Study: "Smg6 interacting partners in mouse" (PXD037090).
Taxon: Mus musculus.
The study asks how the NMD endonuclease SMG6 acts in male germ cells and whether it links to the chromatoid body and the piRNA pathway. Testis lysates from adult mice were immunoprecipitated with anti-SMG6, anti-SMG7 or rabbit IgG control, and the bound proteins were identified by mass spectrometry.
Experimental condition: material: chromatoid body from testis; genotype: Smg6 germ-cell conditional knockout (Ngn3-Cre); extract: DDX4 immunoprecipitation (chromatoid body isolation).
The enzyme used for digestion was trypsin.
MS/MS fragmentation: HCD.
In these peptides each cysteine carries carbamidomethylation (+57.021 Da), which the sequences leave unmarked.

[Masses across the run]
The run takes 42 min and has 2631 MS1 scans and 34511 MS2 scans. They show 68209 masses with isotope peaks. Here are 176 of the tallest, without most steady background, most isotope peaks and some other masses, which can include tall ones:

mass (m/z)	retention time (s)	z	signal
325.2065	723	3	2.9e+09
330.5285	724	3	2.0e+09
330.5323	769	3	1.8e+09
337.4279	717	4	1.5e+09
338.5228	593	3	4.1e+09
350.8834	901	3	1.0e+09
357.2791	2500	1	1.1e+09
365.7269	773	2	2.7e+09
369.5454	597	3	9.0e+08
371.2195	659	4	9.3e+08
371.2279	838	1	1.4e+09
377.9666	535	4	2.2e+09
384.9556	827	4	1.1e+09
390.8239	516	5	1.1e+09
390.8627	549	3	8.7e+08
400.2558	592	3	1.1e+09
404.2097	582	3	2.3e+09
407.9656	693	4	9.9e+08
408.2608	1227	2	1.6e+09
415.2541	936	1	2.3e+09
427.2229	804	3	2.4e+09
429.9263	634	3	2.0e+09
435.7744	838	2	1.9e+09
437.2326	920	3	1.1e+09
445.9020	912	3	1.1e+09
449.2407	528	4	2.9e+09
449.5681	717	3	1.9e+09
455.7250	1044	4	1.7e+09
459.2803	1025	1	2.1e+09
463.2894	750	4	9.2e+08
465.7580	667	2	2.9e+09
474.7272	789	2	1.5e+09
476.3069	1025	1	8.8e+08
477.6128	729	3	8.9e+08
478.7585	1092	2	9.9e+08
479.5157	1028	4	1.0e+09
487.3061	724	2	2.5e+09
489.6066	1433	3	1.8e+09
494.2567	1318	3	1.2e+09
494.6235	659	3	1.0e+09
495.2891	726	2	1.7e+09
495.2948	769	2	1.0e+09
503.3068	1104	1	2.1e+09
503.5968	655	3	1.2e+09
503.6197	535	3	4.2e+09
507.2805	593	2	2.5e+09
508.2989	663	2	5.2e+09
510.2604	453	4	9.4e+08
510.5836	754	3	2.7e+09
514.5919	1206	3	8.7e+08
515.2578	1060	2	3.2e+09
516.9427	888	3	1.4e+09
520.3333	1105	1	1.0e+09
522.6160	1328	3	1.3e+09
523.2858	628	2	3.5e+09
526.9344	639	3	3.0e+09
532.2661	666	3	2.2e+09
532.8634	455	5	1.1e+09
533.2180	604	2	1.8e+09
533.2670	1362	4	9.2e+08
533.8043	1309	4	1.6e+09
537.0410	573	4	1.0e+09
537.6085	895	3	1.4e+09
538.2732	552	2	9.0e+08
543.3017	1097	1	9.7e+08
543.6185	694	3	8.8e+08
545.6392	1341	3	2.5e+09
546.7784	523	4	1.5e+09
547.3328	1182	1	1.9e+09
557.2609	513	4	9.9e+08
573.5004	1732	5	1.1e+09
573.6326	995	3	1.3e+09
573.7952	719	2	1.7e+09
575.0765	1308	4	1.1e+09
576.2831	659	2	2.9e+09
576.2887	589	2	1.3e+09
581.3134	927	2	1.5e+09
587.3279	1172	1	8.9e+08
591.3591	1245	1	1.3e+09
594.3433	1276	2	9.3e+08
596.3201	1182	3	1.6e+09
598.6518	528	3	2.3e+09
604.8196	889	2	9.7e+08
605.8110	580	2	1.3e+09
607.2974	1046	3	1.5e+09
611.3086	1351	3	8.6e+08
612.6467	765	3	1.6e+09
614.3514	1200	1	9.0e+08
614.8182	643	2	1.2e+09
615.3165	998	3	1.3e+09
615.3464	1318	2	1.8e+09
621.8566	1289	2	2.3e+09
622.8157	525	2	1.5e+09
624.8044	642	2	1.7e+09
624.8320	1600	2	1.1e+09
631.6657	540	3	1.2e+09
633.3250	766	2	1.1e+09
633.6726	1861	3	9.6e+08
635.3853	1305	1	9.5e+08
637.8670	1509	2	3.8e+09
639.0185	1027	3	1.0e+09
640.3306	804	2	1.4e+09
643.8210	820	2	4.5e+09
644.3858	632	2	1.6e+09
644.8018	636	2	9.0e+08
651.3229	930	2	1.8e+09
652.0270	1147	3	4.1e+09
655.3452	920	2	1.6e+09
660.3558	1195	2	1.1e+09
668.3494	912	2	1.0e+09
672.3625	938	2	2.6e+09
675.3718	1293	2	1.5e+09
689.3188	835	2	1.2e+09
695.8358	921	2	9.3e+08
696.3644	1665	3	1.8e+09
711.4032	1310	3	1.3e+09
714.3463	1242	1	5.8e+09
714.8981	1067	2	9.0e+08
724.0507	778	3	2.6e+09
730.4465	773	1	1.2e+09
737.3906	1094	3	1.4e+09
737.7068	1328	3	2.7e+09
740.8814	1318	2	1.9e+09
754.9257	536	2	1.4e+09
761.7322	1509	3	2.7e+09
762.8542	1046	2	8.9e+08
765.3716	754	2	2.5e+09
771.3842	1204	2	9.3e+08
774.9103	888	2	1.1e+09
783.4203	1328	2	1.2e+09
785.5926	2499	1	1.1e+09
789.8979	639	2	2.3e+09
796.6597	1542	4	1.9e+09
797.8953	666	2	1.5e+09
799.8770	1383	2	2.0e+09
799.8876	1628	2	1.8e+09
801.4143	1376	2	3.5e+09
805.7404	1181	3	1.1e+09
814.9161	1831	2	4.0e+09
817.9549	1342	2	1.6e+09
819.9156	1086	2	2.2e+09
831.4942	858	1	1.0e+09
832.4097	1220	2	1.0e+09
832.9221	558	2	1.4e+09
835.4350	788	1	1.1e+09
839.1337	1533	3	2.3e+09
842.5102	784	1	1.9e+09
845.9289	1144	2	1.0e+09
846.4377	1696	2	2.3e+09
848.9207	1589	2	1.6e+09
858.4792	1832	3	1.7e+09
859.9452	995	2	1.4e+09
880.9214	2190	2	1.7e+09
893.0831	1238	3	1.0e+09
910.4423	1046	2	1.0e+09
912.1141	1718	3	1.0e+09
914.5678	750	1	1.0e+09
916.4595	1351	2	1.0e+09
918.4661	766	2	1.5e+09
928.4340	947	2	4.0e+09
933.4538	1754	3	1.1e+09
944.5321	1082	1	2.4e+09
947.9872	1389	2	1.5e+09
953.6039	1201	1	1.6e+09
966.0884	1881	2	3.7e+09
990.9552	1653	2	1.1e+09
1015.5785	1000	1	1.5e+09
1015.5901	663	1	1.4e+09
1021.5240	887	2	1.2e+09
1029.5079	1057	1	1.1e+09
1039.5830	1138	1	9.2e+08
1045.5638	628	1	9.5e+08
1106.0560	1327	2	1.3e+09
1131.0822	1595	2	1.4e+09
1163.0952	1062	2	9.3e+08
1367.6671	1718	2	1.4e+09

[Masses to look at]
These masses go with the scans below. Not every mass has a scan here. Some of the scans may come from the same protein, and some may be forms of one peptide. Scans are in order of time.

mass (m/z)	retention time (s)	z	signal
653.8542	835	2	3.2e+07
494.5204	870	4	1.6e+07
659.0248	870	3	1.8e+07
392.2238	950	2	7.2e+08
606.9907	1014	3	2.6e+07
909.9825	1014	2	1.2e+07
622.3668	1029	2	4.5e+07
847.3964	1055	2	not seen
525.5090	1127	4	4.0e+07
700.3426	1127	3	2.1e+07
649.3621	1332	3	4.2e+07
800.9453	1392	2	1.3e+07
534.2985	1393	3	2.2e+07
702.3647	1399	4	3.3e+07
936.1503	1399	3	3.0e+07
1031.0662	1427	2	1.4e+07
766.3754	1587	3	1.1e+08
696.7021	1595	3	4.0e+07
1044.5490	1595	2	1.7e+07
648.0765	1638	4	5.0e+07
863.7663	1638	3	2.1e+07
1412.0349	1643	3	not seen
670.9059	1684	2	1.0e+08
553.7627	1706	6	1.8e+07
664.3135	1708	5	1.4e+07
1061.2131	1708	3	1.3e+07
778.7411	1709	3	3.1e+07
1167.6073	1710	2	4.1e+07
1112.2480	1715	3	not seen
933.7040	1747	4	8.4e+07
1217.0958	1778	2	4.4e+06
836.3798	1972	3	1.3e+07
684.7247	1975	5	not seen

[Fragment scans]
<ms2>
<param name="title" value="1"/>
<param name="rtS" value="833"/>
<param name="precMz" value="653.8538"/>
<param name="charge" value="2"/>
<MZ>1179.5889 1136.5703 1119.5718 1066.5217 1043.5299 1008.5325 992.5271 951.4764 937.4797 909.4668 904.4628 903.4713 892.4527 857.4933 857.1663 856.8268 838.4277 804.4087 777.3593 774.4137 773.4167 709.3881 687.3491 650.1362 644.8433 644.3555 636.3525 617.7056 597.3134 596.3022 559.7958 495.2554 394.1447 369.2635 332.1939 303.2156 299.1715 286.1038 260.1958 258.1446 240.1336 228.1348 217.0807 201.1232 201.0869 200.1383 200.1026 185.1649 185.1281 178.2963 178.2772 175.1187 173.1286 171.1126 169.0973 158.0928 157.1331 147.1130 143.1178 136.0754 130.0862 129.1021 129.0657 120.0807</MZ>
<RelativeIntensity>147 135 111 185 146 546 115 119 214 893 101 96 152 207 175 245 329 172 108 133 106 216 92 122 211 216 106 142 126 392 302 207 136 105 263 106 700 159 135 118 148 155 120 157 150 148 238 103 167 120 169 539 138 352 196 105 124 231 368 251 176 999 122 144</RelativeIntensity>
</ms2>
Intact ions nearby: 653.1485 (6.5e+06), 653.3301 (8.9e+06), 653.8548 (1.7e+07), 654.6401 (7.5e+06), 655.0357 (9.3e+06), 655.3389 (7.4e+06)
Putative IDs: {"VAQVAEITYGQK": 0.99}
Assigned peaks: 147.1130: y1, 332.1939: y3, 495.2554: y4, 596.3022: y5, 709.3881: y6, 838.4277: y7, 909.4668: y8, 1008.5325: y9, 171.1126: b2, 299.1715: b3, 129.1021: y1-18, 130.0862: y1-17, 258.1446: y2-17, 1119.5718: y10-17, 559.7958: y10-18(2+), 143.1178: a2, 644.8433: precursor-18(2+), 200.1026: int. AQ, 200.1383: int. QV-28, 201.0869: int. AE, 228.1348: int. QV, 136.0754: Y immonium

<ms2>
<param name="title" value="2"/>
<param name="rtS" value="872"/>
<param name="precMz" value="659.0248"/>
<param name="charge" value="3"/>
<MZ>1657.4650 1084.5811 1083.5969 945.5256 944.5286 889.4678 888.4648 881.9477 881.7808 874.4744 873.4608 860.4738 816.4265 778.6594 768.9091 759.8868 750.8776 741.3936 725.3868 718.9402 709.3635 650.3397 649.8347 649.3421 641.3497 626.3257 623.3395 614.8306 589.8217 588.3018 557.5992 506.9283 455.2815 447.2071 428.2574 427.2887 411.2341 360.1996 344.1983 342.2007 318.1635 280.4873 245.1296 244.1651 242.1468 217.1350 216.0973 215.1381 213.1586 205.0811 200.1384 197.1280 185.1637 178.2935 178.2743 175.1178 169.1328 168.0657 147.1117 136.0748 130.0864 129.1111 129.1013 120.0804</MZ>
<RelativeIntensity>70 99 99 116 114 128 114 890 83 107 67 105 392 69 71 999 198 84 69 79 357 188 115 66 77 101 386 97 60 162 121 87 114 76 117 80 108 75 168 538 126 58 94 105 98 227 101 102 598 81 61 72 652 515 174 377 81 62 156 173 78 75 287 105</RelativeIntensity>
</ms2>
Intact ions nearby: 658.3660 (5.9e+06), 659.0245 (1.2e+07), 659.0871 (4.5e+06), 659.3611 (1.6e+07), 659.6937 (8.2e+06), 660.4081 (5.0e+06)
Putative IDs: {"VIMITGDNKGTAVAICRR": 0.90}
Assigned peaks: 175.1178: y1, 623.3395: y11(2+), 709.3635: y13(2+), 759.8868: y14(2+), 816.4265: y15(2+), 881.9477: y16(2+), 588.3018: y16(3+), 213.1586: b2, 344.1983: b3, 614.8306: y11-17(2+), 750.8776: y14-18(2+), 185.1637: a2, 197.1280: int. IT-18, 215.1381: int. IT, 217.1350: int. IM-28, 242.1468: int. AVA, 245.1296: int. IM, 129.1111: R immonium
Looks chimeric with: SQRAGLQFPVGR (2+, m/z 658.37): 216.0973: b2, 428.2574: y4, 741.3936: b7, 888.4648: b8, 944.5286: y9, 1084.5811: b10

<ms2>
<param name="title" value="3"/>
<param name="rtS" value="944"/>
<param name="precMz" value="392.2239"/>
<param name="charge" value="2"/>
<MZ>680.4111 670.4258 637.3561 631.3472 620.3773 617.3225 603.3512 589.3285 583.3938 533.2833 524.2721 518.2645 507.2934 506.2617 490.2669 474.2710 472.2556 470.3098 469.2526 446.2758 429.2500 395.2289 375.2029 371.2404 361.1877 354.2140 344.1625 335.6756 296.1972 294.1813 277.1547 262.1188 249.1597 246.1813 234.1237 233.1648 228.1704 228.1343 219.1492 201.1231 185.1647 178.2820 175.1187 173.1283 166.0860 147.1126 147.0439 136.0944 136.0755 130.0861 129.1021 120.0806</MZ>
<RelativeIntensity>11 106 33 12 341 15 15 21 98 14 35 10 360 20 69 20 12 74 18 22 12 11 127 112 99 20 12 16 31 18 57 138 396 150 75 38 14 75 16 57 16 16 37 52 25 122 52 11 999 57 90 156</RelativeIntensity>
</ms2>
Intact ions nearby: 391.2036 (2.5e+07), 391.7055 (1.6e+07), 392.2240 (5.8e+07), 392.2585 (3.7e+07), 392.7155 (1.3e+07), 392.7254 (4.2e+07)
Putative IDs: no confident match

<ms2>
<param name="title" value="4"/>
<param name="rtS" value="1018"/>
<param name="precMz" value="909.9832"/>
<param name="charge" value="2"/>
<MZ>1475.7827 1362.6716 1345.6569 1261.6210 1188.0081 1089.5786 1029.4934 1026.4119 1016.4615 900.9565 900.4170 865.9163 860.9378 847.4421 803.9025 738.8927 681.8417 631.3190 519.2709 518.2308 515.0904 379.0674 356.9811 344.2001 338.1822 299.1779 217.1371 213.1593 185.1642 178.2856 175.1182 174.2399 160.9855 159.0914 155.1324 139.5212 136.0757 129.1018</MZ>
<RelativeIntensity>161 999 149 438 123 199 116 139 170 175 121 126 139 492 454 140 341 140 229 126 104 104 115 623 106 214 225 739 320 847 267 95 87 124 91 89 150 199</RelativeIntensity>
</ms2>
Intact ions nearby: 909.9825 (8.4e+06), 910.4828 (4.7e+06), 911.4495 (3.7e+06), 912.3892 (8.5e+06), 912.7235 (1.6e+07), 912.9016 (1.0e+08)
Compared with scan 2, the neutral mass is about 156.10 Da lighter. The peaks in common include scan 2's b2, b3 and y1. Moved by the same mass, divided by the ion's charge: scan 2's y13(2+) to 631.3190 (y12(2+) here), y14(2+) to 681.8417 (y13(2+) here), y16(2+) to 803.9025 (y15(2+) here).
Putative IDs: {"VIMITGDNKGTAVAICR": 0.99}
Assigned peaks: 175.1182: y1, 519.2709: y4, 847.4421: y8, 1089.5786: y10, 1261.6210: y12, 631.3190: y12(2+), 1362.6716: y13, 681.8417: y13(2+), 803.9025: y15(2+), 213.1593: b2, 344.2001: b3, 1345.6569: y13-17, 185.1642: a2

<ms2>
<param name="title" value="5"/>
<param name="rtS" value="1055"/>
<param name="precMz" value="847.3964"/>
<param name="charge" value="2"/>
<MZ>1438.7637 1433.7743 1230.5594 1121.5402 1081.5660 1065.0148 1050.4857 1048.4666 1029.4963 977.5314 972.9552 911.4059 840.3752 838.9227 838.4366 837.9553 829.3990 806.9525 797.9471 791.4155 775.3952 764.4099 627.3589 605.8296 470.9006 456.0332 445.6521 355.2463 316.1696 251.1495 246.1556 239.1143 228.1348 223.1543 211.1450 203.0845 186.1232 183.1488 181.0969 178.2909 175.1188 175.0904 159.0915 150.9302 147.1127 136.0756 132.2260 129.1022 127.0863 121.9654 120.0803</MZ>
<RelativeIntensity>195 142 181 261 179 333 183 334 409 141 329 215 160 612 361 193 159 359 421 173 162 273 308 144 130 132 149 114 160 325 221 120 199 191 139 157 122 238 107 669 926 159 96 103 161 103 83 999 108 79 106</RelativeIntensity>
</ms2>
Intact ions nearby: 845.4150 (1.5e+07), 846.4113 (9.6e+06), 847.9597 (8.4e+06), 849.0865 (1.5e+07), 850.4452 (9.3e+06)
Putative IDs: unknown

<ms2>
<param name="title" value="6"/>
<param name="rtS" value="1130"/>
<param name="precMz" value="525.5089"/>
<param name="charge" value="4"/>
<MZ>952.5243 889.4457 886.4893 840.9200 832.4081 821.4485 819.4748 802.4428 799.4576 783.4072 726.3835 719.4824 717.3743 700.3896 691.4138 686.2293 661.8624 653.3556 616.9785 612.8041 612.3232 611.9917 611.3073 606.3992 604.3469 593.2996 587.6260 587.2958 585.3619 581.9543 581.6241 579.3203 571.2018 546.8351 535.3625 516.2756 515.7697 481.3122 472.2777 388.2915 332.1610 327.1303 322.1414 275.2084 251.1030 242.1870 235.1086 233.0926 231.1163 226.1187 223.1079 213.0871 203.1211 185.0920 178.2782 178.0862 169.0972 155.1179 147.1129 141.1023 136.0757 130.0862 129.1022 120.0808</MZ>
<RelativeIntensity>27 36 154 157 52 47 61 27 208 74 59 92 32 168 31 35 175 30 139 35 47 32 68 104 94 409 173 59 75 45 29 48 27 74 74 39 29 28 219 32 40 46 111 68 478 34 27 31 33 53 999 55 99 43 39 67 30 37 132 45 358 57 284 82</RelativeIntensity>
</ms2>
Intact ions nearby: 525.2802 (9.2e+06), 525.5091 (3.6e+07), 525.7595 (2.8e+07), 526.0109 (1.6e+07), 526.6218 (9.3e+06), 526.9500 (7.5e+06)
Putative IDs: {"SYAPDNEDDMNKLAFLKK": 0.99}
Assigned peaks: 147.1129: y1, 275.2084: y2, 388.2915: y3, 535.3625: y4, 606.3992: y5, 719.4824: y6, 481.3122: y8(2+), 546.8351: y9(2+), 604.3469: y10(2+), 661.8624: y11(2+), 726.3835: y12(2+), 783.4072: y13(2+), 840.9200: y14(2+), 889.4457: y15(2+), 593.2996: y15(3+), 616.9785: y16(3+), 251.1030: b2, 322.1414: b3, 129.1022: y1-18, 130.0862: y1-17, 653.3556: y11-17(2+), 717.3743: y12-18(2+), 832.4081: y14-17(2+), 233.0926: b2-18, 223.1079: a2, 141.1023: int. AP-28, 169.0972: int. AP, 185.0920: int. PD-28, 213.0871: int. PD, 235.1086: int. YA, 242.1870: int. KL, 327.1303: int. PDN, 332.1610: int. YAP, 571.2018: int. PDNED, 686.2293: int. PDNEDD, 120.0808: F immonium, 136.0757: Y immonium
Looks chimeric with: YSVDIPLDK (2+, m/z 525.28): 472.2777: y4, 585.3619: y5, 700.3896: y6, 799.4576: y7, 886.4893: y8

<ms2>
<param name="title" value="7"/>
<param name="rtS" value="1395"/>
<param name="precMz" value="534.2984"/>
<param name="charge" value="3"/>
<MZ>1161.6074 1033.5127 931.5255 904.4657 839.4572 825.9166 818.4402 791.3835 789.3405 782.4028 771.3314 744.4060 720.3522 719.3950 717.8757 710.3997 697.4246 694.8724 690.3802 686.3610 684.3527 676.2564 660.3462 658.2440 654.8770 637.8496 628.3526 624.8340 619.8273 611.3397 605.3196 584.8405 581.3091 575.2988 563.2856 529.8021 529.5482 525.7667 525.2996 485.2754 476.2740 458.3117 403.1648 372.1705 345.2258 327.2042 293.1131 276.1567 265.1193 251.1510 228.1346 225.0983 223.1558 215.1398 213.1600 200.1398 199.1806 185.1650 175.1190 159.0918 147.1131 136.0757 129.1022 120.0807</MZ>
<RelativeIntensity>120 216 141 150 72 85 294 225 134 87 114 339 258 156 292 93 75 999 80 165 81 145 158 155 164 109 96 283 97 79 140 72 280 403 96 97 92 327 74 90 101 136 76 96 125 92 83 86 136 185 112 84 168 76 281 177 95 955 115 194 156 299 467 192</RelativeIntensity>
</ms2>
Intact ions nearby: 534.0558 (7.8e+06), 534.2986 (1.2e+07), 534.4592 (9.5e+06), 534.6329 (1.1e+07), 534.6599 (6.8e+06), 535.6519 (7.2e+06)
Putative IDs: {"LVNLKELADESLEK": 0.99}
Assigned peaks: 147.1131: y1, 276.1567: y2, 476.2740: y4, 605.3196: y5, 720.3522: y6, 791.3835: y7, 904.4657: y8, 1033.5127: y9, 1161.6074: y10, 581.3091: y10(2+), 637.8496: y11(2+), 694.8724: y12(2+), 744.4060: y13(2+), 213.1600: b2, 327.2042: b3, 697.4246: b6, 129.1022: y1-18, 686.3610: y12-17(2+), 185.1650: a2, 200.1398: int. NL-28, 228.1346: int. NL, 485.2754: int. NLKE

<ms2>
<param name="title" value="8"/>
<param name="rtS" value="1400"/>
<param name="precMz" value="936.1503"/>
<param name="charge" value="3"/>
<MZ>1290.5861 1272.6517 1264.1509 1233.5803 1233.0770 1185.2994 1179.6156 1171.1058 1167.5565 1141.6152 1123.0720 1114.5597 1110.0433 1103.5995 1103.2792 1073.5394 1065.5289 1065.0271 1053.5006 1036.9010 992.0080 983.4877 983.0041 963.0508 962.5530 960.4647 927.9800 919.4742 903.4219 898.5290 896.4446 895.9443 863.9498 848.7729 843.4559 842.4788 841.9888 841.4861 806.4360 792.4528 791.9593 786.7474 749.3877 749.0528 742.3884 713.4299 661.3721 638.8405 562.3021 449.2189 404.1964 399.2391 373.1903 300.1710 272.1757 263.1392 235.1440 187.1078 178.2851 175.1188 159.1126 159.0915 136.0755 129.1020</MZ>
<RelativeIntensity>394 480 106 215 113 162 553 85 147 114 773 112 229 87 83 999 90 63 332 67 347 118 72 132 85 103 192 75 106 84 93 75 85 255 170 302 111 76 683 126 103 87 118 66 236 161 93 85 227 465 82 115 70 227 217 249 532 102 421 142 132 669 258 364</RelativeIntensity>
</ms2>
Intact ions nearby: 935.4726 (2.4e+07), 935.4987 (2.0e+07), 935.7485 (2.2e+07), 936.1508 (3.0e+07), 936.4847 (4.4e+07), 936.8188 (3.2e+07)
Putative IDs: {"YVWLVYQQDKPLRCDEPILTNR": 0.99}
Assigned peaks: 175.1188: y1, 713.4299: y6, 842.4788: y7, 742.3884: y12(2+), 806.4360: y13(2+), 863.9498: y14(2+), 927.9800: y15(2+), 992.0080: y16(2+), 1073.5394: y17(2+), 1123.0720: y18(2+), 1179.6156: y19(2+), 786.7474: y19(3+), 1272.6517: y20(2+), 848.7729: y20(3+), 263.1392: b2, 449.2189: b3, 562.3021: b4, 661.3721: b5, 919.4742: y15-17(2+), 983.4877: y16-17(2+), 1065.0271: y17-17(2+), 1114.5597: y18-17(2+), 1171.1058: y19-17(2+), 1264.1509: y20-17(2+), 235.1440: a2, 272.1757: int. WL-28, 300.1710: int. WL, 399.2391: int. VWL, 136.0755: Y immonium, 159.0915: W immonium, 1065.5289: y17-17(2+) iso1

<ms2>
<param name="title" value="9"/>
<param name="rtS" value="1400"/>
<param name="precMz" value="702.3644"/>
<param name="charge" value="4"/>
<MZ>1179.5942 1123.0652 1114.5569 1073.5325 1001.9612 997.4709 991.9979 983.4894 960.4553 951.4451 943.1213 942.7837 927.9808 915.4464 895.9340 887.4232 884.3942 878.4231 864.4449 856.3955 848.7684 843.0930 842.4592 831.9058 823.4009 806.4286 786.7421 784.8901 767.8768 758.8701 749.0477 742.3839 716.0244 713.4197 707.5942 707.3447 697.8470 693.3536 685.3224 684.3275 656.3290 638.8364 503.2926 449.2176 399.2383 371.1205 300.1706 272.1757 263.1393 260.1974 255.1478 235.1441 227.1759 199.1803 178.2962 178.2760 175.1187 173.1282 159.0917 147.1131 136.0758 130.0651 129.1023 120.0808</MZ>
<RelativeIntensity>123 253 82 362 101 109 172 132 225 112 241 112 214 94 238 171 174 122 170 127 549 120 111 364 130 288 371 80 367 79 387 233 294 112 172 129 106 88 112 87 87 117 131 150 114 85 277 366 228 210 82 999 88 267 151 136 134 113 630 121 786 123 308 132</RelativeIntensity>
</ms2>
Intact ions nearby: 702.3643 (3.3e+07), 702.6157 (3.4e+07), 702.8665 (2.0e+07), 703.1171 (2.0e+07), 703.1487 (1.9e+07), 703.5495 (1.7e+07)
The same neutral mass as scan 8, at another charge and at about the same time. The peaks in common include that scan's y13(2+), y15(2+), y16(2+), y17(2+), y18(2+), y19(2+), y19(3+) and y20(3+).
Putative IDs: {"YVWLVYQQDKPLRCDEPILTNR": 0.99}
Assigned peaks: 175.1187: y1, 503.2926: y4, 713.4197: y6, 842.4592: y7, 742.3839: y12(2+), 806.4286: y13(2+), 927.9808: y15(2+), 991.9979: y16(2+), 1073.5325: y17(2+), 716.0244: y17(3+), 1123.0652: y18(2+), 749.0477: y18(3+), 1179.5942: y19(2+), 786.7421: y19(3+), 848.7684: y20(3+), 263.1393: b2, 449.2176: b3, 983.4894: y16-17(2+), 1114.5569: y18-17(2+), 235.1441: a2, 697.8470: precursor-18(4+), 199.1803: int. IL-28, 227.1759: int. IL, 272.1757: int. WL-28, 300.1706: int. WL, 399.2383: int. VWL, 136.0758: Y immonium, 159.0917: W immonium

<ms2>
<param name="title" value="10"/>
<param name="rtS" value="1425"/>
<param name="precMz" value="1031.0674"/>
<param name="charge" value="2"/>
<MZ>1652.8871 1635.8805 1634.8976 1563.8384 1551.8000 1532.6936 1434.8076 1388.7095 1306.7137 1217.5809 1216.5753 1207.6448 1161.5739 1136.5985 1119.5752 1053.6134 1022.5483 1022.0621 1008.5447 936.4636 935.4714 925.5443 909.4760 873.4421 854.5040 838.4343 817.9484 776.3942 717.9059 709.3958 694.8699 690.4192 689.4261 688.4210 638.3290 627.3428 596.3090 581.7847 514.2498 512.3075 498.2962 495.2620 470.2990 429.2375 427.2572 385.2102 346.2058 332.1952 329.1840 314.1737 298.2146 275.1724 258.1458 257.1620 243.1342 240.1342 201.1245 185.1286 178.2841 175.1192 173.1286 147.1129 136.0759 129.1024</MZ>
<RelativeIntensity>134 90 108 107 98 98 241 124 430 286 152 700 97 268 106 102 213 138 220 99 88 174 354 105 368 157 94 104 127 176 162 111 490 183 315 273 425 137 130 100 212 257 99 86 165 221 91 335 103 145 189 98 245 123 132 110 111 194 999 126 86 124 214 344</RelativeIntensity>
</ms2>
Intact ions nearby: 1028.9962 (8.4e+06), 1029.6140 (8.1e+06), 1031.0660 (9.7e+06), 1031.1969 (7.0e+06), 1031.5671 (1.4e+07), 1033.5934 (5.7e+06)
Relative to scan 1, this peptide measures about 754.43 Da heavier. Shared peaks include that scan's y1, y3, y4, y5, y6, y7, y8 and y9. Shifted by that mass: scan 1's b2 to 925.5443 (b9 here), b3 to 1053.6134 (b10 here).
Putative IDs: {"ALIEAEKVAQVAEITYGQK": 0.99}
Assigned peaks: 147.1129: y1, 275.1724: y2, 332.1952: y3, 495.2620: y4, 596.3090: y5, 709.3958: y6, 838.4343: y7, 909.4760: y8, 1008.5447: y9, 1136.5985: y10, 1207.6448: y11, 1306.7137: y12, 1434.8076: y13, 717.9059: y13(2+), 1563.8384: y14, 1634.8976: y15, 817.9484: y15(2+), 185.1286: b2, 298.2146: b3, 427.2572: b4, 498.2962: b5, 627.3428: b6, 854.5040: b8, 925.5443: b9, 1053.6134: b10, 129.1024: y1-18, 257.1620: y2-18, 258.1458: y2-17, 1119.5752: y10-17, 470.2990: a5, 1022.0621: precursor-18(2+), 1022.5483: precursor-17(2+), 243.1342: int. IE, 314.1737: int. IEA, 329.1840: int. AEK, 136.0759: Y immonium

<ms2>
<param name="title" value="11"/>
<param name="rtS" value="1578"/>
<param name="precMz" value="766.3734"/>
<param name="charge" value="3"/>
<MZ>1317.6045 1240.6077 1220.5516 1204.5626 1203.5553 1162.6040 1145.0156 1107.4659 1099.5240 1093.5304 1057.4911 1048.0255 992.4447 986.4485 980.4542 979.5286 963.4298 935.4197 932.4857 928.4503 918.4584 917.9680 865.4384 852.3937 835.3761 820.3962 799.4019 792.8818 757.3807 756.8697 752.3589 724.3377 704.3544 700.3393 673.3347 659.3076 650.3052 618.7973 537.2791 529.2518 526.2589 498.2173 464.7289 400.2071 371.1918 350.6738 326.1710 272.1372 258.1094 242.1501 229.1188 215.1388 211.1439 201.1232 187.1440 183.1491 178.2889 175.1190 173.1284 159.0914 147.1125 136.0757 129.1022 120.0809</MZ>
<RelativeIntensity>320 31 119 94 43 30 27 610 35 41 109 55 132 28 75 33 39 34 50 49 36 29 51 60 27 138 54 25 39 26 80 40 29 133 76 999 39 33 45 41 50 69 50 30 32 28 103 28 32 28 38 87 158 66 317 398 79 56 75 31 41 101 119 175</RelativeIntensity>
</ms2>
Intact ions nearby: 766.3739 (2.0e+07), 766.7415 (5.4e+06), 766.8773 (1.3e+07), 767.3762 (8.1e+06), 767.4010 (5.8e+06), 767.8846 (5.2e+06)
Putative IDs: {"RDPPAYVEEFLQQYNHYK": 0.99}
Assigned peaks: 147.1125: y1, 724.3377: y5, 852.3937: y6, 980.4542: y7, 1093.5304: y8, 1240.6077: y9, 272.1372: b2, 537.2791: b5, 700.3393: b6, 350.6738: b6(2+), 799.4019: b7, 400.2071: b7(2+), 928.4503: b8, 464.7289: b8(2+), 1057.4911: b9, 529.2518: b9(2+), 1204.5626: b10, 129.1022: y1-18, 835.3761: y6-17, 963.4298: y7-17, 120.0809: F immonium, 136.0757: Y immonium

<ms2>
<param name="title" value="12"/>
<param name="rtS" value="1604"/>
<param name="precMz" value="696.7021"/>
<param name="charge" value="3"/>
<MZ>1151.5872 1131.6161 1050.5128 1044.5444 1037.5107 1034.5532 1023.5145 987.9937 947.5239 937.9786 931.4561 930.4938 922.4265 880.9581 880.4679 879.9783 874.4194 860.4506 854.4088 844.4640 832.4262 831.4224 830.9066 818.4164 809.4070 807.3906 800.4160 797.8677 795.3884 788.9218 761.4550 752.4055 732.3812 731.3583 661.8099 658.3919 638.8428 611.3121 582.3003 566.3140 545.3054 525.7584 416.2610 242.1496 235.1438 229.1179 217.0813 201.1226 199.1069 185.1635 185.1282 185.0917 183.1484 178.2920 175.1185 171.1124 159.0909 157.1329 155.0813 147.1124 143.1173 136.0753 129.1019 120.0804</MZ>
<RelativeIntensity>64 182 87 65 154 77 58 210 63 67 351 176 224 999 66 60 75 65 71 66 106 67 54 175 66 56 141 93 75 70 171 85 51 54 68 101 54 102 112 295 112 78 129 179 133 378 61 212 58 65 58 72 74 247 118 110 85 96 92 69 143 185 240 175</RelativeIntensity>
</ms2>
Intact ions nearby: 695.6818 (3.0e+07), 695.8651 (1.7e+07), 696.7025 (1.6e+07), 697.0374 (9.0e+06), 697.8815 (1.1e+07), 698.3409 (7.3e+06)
Putative IDs: {"IDVPANRYDLLCLEGLAR": 0.99}
Assigned peaks: 175.1185: y1, 416.2610: y4, 545.3054: y5, 658.3919: y6, 818.4164: y7, 832.4262: y14(2+), 880.9581: y15(2+), 930.4938: y16(2+), 987.9937: y17(2+), 229.1179: b2, 800.4160: y7-18, 201.1226: a2, 1044.5444: precursor(2+), 242.1496: int. GLA, 136.0753: Y immonium

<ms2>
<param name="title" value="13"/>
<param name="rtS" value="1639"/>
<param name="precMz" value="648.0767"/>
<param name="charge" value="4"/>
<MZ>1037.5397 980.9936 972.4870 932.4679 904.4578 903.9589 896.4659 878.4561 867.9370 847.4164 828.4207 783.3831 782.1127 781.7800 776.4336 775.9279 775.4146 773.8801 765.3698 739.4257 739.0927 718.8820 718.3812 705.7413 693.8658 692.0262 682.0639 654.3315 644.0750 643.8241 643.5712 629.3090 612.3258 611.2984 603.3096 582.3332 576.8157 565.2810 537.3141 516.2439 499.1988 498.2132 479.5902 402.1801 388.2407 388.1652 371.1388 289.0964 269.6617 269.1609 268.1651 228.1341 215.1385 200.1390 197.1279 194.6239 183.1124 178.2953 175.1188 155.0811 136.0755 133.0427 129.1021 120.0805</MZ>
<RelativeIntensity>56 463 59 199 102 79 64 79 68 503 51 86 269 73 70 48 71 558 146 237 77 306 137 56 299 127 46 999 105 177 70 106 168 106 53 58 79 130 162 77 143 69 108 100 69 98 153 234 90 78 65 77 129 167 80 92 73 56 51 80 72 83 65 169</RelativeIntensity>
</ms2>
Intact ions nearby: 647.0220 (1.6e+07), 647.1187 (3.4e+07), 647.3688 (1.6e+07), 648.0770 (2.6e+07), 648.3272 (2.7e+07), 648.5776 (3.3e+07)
Putative IDs: {"QVCQLPGLFCYAQHIASIDGRR": 0.99}
Assigned peaks: 175.1188: y1, 388.2407: y3, 194.6239: y3(2+), 576.8157: y10(2+), 693.8658: y12(2+), 773.8801: y13(2+), 847.4164: y14(2+), 565.2810: y14(3+), 903.9589: y15(2+), 932.4679: y16(2+), 980.9936: y17(2+), 654.3315: y17(3+), 1037.5397: y18(2+), 692.0262: y18(3+), 228.1341: b2, 388.1652: b3, 629.3090: b5, 783.3831: b7, 896.4659: b8, 972.4870: y17-17(2+), 371.1388: b3-17, 498.2132: b4-18, 499.1988: b4-17, 611.2984: b5-18, 765.3698: b7-18, 878.4561: b8-18, 200.1390: a2, 643.5712: precursor-18(4+), 643.8241: precursor-17(4+), 155.0811: int. PG, 268.1651: int. LPG, 289.0964: int. CQ, 402.1801: int. CQL, 120.0805: F immonium, 133.0427: C(cam) immonium, 136.0755: Y immonium, 644.0750: precursor-17(4+) iso1, 904.4578: y15(2+) iso1

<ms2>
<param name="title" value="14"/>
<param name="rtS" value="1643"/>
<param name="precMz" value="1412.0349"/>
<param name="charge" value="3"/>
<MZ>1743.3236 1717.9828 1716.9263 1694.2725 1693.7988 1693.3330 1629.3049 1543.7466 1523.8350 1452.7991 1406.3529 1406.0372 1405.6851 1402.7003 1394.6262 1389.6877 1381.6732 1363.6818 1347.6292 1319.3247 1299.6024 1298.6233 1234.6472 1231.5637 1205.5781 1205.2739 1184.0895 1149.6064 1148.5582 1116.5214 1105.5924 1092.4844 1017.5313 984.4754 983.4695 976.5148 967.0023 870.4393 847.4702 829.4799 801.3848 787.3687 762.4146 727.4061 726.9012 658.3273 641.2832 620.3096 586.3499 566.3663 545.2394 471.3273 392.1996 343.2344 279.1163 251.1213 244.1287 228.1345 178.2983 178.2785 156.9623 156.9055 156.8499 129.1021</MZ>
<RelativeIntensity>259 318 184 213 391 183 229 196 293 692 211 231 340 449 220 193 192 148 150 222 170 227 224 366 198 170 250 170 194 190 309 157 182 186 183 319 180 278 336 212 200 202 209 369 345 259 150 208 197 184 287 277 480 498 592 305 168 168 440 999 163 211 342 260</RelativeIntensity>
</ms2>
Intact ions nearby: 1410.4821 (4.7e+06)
Putative IDs: {"MFILDKVEGDTCSLN[+0.9840]EFSITGSTYAPIGEVQKDDKPVK selected as M+1": 0.45, "MFILDKVEGDTCSLNEFSITGSTYAPIGEVQKDDKPVK selected as M+2": 0.45}
Assigned peaks (top candidate): 343.2344: y3, 471.3273: y4, 586.3499: y5, 829.4799: y7, 1452.7991: y13, 726.9012: y13(2+), 1523.8350: y14, 762.4146: y14(2+), 1629.3049: y30(2+), 1693.7988: y31(2+), 1743.3236: y32(2+), 279.1163: b2, 392.1996: b3, 620.3096: b5, 847.4702: b7, 976.5148: b8, 1148.5582: b10, 129.1021: y1-18, 1092.4844: b19-17(2+), 1694.2725: b31-17(2+), 251.1213: a2, 1405.6851: precursor-18(3+), 1406.0372: precursor-17(3+), 228.1345: int. VQ, 244.1287: int. DK, 727.4061: y13(2+) iso1

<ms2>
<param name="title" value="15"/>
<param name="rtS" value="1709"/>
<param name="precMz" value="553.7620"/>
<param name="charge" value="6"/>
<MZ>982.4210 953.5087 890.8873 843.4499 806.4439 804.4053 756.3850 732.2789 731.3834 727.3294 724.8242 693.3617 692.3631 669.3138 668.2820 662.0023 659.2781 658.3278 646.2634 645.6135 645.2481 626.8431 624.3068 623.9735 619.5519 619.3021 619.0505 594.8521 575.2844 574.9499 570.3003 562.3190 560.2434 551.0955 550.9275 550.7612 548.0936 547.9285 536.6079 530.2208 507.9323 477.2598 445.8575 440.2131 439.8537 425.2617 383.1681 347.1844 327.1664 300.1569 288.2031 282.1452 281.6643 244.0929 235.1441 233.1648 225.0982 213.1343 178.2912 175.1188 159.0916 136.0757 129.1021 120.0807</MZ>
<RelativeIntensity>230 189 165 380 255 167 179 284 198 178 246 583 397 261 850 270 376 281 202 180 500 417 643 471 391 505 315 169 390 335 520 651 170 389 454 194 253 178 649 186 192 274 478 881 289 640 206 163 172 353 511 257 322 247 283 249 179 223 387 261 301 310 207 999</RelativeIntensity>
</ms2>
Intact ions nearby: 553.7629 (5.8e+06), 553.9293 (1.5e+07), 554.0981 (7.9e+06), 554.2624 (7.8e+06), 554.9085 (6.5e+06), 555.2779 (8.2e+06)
Putative IDs: {"ERDEDSLHHTDLFDSHMLWFLMHHLR": 0.99}
Assigned peaks: 175.1188: y1, 288.2031: y2, 425.2617: y3, 213.1343: y3(2+), 562.3190: y4, 281.6643: y4(2+), 693.3617: y5, 347.1844: y5(2+), 806.4439: y6, 953.5087: y7, 477.2598: y7(2+), 570.3003: y8(2+), 626.8431: y9(2+), 692.3631: y10(2+), 804.4053: y12(2+), 536.6079: y12(3+), 574.9499: y13(3+), 623.9735: y14(3+), 530.2208: b4, 645.2481: b5, 732.2789: b6, 982.4210: b8, 560.2434: b9(2+), 668.2820: b11(2+), 445.8575: b11(3+), 724.8242: b12(2+), 645.6135: b16(3+), 383.1681: b3-18, 659.2781: b11-18(2+), 550.7612: precursor-18(6+), 550.9275: precursor-17(6+), 225.0982: int. SH, 120.0807: F immonium, 159.0916: W immonium, 551.0955: precursor-17(6+) iso1, 575.2844: y13(3+) iso1, 624.3068: y14(3+) iso1

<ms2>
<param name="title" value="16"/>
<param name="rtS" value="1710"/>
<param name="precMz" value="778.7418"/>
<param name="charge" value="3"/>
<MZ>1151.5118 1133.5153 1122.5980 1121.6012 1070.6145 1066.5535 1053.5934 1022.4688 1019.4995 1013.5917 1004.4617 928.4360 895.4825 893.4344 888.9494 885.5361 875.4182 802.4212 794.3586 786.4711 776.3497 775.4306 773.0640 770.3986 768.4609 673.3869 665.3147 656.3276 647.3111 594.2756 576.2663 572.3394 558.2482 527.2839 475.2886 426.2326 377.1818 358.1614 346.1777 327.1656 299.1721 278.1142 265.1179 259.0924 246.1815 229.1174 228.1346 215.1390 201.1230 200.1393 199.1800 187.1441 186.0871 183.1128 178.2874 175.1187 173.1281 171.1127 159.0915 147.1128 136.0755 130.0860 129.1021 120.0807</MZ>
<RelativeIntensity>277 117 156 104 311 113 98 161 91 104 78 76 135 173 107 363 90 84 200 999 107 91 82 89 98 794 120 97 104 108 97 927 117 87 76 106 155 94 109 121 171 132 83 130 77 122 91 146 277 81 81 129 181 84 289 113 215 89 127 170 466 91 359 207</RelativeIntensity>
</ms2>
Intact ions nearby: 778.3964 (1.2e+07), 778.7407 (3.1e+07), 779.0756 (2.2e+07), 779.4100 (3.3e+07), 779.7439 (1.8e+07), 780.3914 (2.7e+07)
Putative IDs: {"VTYTEAEVEELGQVLTPTQVK": 0.99}
Assigned peaks: 147.1128: y1, 246.1815: y2, 475.2886: y4, 572.3394: y5, 673.3869: y6, 786.4711: y7, 885.5361: y8, 1013.5917: y9, 1070.6145: y10, 201.1230: b2, 594.2756: b5, 665.3147: b6, 794.3586: b7, 893.4344: b8, 1022.4688: b9, 1151.5118: b10, 129.1021: y1-18, 130.0860: y1-17, 768.4609: y7-18, 1053.5934: y10-17, 183.1128: b2-18, 346.1777: b3-18, 576.2663: b5-18, 647.3111: b6-18, 776.3497: b7-18, 875.4182: b8-18, 1004.4617: b9-18, 173.1281: a2, 773.0640: precursor-17(3+), 171.1127: int. LG, 186.0871: int. GQ, 187.1441: int. LT-28, 200.1393: int. QV-28, 215.1390: int. LT, 228.1346: int. QV, 229.1174: int. EV, 259.0924: int. EE, 265.1179: int. TY, 299.1721: int. LGQ, 327.1656: int. PTQ, 358.1614: int. EVE, 426.2326: int. PTQV, 136.0755: Y immonium

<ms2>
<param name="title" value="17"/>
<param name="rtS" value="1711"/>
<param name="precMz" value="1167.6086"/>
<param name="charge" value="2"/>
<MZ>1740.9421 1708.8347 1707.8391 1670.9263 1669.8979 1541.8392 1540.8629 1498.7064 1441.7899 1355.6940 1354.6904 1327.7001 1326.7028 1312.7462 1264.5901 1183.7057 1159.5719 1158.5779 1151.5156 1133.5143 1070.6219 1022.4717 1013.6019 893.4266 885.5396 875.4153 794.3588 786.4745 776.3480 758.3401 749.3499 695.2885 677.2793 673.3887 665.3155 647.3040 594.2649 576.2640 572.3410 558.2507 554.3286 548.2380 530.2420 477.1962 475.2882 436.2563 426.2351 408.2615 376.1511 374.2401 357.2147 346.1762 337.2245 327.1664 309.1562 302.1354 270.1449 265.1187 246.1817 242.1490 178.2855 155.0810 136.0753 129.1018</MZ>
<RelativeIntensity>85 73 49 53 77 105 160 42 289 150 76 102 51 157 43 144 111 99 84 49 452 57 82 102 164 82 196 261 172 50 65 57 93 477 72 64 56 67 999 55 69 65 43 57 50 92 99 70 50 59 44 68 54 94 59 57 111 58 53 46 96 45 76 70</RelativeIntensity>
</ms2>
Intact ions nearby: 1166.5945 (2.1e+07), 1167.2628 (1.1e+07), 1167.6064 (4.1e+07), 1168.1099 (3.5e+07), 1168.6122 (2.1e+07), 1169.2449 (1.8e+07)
The same neutral mass as scan 16, at another charge and at about the same time. Recurring here: scan 16's y2, y4, y5, y6, y7, y8, y9 and y10.
Putative IDs: {"VTYTEAEVEELGQVLTPTQVK": 0.99}
Assigned peaks: 246.1817: y2, 374.2401: y3, 475.2882: y4, 572.3410: y5, 673.3887: y6, 786.4745: y7, 885.5396: y8, 1013.6019: y9, 1070.6219: y10, 1183.7057: y11, 1312.7462: y12, 1441.7899: y13, 1540.8629: y14, 1669.8979: y15, 1740.9421: y16, 665.3155: b6, 794.3588: b7, 893.4266: b8, 1022.4717: b9, 1151.5156: b10, 1264.5901: b11, 129.1018: y1-18, 357.2147: y3-17, 554.3286: y5-18, 346.1762: b3-18, 576.2640: b5-18, 647.3040: b6-18, 776.3480: b7-18, 875.4153: b8-18, 265.1187: int. TY, 302.1354: int. TEA, 309.1562: int. PTQ-18, 327.1664: int. PTQ, 426.2351: int. PTQV, 136.0753: Y immonium

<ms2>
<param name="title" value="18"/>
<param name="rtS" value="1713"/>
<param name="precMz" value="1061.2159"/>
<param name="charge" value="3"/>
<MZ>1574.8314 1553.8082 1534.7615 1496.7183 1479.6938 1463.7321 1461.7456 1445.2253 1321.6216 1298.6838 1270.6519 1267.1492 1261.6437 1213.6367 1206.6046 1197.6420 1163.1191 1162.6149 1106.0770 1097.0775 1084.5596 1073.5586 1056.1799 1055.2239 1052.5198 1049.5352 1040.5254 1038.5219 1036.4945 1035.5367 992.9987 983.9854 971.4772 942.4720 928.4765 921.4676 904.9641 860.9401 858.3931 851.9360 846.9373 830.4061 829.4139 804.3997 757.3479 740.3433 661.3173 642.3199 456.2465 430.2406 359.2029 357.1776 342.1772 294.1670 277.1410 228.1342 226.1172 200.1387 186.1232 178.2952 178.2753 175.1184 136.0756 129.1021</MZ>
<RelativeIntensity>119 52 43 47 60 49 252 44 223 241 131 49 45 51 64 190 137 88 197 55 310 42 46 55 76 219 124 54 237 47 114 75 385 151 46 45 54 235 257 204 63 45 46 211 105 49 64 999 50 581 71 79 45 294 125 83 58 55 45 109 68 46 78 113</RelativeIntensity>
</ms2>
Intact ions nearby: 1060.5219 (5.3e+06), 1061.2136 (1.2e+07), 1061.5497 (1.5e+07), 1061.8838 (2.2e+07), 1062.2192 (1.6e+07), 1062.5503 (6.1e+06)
Putative IDs: {"HRPGSISWDGLDTGKLYTLILTDPDAPSR": 0.99}
Assigned peaks: 175.1184: y1, 359.2029: y3, 430.2406: y4, 642.3199: y6, 757.3479: y7, 858.3931: y8, 971.4772: y9, 1084.5596: y10, 1197.6420: y11, 1298.6838: y12, 1461.7456: y13, 1574.8314: y14, 1073.5586: y20(2+), 294.1670: b2, 921.4676: b8, 1036.4945: b9, 1206.6046: b11, 1321.6216: b12, 661.3173: b12(2+), 1479.6938: b14, 740.3433: b14(2+), 804.3997: b15(2+), 860.9401: b16(2+), 942.4720: b17(2+), 992.9987: b18(2+), 1049.5352: b19(2+), 1106.0770: b20(2+), 1162.6149: b21(2+), 1270.6519: b23(2+), 342.1772: y3-17, 277.1410: b2-17, 851.9360: b16-18(2+), 983.9854: b18-18(2+), 1040.5254: b19-18(2+), 1097.0775: b20-18(2+), 1261.6437: b23-18(2+), 186.1232: int. GK, 136.0756: Y immonium, 1163.1191: b21(2+) iso1

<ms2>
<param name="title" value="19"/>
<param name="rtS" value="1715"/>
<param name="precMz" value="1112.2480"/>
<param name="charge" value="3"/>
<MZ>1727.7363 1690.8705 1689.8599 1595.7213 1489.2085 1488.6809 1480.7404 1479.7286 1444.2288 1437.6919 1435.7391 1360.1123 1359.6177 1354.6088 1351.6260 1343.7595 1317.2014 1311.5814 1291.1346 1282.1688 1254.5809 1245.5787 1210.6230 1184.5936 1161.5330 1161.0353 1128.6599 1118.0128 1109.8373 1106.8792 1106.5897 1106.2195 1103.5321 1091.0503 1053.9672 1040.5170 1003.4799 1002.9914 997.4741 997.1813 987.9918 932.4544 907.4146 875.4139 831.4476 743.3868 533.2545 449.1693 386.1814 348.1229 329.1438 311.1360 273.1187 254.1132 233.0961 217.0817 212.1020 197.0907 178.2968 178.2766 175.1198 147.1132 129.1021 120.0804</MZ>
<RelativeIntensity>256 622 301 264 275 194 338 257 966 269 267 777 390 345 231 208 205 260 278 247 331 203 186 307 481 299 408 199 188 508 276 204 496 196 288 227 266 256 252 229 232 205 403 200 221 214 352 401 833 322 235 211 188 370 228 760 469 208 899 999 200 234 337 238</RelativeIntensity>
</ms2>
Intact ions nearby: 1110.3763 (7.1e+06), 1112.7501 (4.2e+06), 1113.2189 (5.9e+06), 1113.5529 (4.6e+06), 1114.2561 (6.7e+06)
Putative IDs: unknown

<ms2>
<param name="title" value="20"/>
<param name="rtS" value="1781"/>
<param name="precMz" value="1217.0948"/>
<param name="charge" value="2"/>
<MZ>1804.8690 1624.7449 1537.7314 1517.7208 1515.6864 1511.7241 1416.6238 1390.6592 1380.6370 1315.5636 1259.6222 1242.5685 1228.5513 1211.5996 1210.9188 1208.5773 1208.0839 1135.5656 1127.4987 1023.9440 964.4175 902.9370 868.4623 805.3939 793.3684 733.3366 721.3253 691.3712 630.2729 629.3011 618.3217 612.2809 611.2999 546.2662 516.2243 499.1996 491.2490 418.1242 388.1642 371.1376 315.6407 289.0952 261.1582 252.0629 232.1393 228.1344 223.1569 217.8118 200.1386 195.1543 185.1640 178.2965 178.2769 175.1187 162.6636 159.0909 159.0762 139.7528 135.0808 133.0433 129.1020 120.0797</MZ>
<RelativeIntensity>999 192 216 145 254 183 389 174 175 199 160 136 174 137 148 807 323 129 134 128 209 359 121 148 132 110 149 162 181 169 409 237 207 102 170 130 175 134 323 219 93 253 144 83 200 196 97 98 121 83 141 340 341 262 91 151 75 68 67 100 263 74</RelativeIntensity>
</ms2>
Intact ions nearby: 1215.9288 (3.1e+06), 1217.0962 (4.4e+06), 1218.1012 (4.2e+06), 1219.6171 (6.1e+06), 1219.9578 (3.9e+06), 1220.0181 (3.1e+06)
Compared with scan 13, this peptide measures about 156.10 Da lighter. Shared peaks include that scan's b2, b3, b5 and y1. Shifted by that mass, divided by the ion's charge: scan 13's y3 to 232.1393 (y2 here), y17(2+) to 902.9370 (y16(2+) here).
Putative IDs: {"QVCQLPGLFCYAQHIASIDGR": 0.99}
Assigned peaks: 175.1187: y1, 232.1393: y2, 618.3217: y6, 868.4623: y8, 1390.6592: y12, 1537.7314: y13, 1804.8690: y16, 902.9370: y16(2+), 228.1344: b2, 388.1642: b3, 516.2243: b4, 629.3011: b5, 371.1376: b3-17, 499.1996: b4-17, 611.2999: b5-18, 612.2809: b5-17, 200.1386: a2, 1208.0839: precursor-18(2+), 1208.5773: precursor-17(2+), 159.0762: int. AS, 261.1582: int. LF, 289.0952: int. CQ, 120.0797: F immonium, 133.0433: C(cam) immonium

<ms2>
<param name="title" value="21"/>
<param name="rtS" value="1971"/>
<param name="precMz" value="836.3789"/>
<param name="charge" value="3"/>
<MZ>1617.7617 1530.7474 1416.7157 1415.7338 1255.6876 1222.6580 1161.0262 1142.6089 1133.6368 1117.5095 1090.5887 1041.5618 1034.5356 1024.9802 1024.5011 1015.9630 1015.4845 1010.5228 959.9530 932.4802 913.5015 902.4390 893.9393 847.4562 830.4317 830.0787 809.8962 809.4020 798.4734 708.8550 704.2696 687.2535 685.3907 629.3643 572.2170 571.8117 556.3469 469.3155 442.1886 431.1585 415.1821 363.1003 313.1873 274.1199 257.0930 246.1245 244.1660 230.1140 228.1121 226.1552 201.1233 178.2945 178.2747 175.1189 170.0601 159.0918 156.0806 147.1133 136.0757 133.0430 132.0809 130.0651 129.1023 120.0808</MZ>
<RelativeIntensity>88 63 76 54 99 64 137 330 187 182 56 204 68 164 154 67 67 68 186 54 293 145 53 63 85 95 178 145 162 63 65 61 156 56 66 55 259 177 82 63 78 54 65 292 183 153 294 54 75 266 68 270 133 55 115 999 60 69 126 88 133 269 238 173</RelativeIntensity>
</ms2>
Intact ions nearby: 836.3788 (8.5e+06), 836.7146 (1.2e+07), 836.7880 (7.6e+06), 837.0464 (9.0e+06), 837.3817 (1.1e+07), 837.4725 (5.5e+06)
Putative IDs: {"WSWEDWSDCLTQDLESPKPK": 0.99}
Assigned peaks: 147.1133: y1, 244.1660: y2, 469.3155: y4, 556.3469: y5, 685.3907: y6, 798.4734: y7, 913.5015: y8, 1041.5618: y9, 1142.6089: y10, 571.8117: y10(2+), 1255.6876: y11, 1415.7338: y12, 1530.7474: y13, 809.4020: y14(2+), 902.4390: y15(2+), 959.9530: y16(2+), 1117.5095: y18(2+), 1161.0262: y19(2+), 274.1199: b2, 704.2696: b5, 129.1023: y1-18, 226.1552: y2-18, 1015.9630: y17-17(2+), 442.1886: b3-18, 246.1245: a2, 230.1140: int. TQ, 313.1873: int. SPK, 363.1003: int. SDC, 431.1585: int. WED, 133.0430: C(cam) immonium, 159.0918: W immonium

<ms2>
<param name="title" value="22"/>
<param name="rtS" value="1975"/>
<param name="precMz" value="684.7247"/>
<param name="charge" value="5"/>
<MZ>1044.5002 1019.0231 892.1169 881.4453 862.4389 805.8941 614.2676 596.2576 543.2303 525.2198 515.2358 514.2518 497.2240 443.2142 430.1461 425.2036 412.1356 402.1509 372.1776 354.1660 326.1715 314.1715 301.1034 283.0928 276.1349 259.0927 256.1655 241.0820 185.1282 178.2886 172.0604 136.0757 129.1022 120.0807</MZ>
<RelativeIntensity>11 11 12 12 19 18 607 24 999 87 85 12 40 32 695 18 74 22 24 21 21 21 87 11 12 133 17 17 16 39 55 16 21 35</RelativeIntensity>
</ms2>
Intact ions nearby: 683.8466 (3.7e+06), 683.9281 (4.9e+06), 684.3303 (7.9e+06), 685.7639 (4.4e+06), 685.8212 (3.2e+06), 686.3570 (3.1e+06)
Putative IDs: none found

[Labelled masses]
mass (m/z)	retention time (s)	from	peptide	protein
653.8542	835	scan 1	VAQVAEITYGQK	Erlin2
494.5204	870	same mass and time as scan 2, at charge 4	VIMITGDNKGTAVAICRR	Atp2a2
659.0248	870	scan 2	VIMITGDNKGTAVAICRR	Atp2a2
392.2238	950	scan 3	unknown	-
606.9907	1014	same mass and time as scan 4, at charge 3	VIMITGDNKGTAVAICR	Atp2a2
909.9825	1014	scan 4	VIMITGDNKGTAVAICR	Atp2a2
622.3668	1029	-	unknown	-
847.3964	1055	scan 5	unknown	-
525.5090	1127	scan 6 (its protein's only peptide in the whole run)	SYAPDNEDDMNKLAFLKK	Tm9sf5 (rests on one peptide)
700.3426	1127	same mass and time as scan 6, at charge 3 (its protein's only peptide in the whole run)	SYAPDNEDDMNKLAFLKK	Tm9sf5 (rests on one peptide)
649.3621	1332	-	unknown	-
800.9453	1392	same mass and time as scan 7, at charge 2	LVNLKELADESLEK	Acss2
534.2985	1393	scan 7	LVNLKELADESLEK	Acss2
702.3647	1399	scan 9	YVWLVYQQDKPLRCDEPILTNR	Pbp2
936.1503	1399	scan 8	YVWLVYQQDKPLRCDEPILTNR	Pbp2
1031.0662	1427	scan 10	ALIEAEKVAQVAEITYGQK	Erlin2
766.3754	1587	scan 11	RDPPAYVEEFLQQYNHYK	Sdad1
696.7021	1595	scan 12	IDVPANRYDLLCLEGLAR	Farsb
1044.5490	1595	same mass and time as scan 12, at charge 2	IDVPANRYDLLCLEGLAR	Farsb
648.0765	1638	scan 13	QVCQLPGLFCYAQHIASIDGRR	Mtch2
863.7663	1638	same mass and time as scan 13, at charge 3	QVCQLPGLFCYAQHIASIDGRR	Mtch2
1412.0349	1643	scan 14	MFILDKVEGDTCSLN[+0.9840]EFSITGSTYAPIGEVQKDDKPVK selected as M+1 (uncertain)	Atp2a2
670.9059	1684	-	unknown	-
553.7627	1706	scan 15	ERDEDSLHHTDLFDSHMLWFLMHHLR	Dcaf8
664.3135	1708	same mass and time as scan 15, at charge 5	ERDEDSLHHTDLFDSHMLWFLMHHLR	Dcaf8
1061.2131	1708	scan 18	HRPGSISWDGLDTGKLYTLILTDPDAPSR	a variant or close relative of Pbp2
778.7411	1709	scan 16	VTYTEAEVEELGQVLTPTQVK	Pbp2
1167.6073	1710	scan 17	VTYTEAEVEELGQVLTPTQVK	Pbp2
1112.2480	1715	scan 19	unknown	-
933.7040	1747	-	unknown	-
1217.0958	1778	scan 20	QVCQLPGLFCYAQHIASIDGR	Mtch2
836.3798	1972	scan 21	WSWEDWSDCLTQDLESPKPK	Ncbp1
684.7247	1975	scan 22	unknown	-

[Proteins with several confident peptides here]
- Scans 1 and 10: 2 peptides of Erlin-2 (Erlin2, Q8BFZ9). These scans cover residues 214-232 of its 340 residues.
- Scans 2, 4 and 14: 3 peptides of Sarcoplasmic/endoplasmic reticulum calcium ATPase 2 (Atp2a2, O55143). These scans cover residues 366-403 and 620-637 of its 1044 residues.
- Scans 8, 9, 16, 17 and 18: 3 peptides of Phosphatidylethanolamine-binding protein 2 (Pbp2, Q8VIN1) or of its close relatives.
- Scans 13 and 20: 2 peptides of Mitochondrial carrier homolog 2 (Mtch2, Q791V5). These scans cover residues 47-68 of its 303 residues.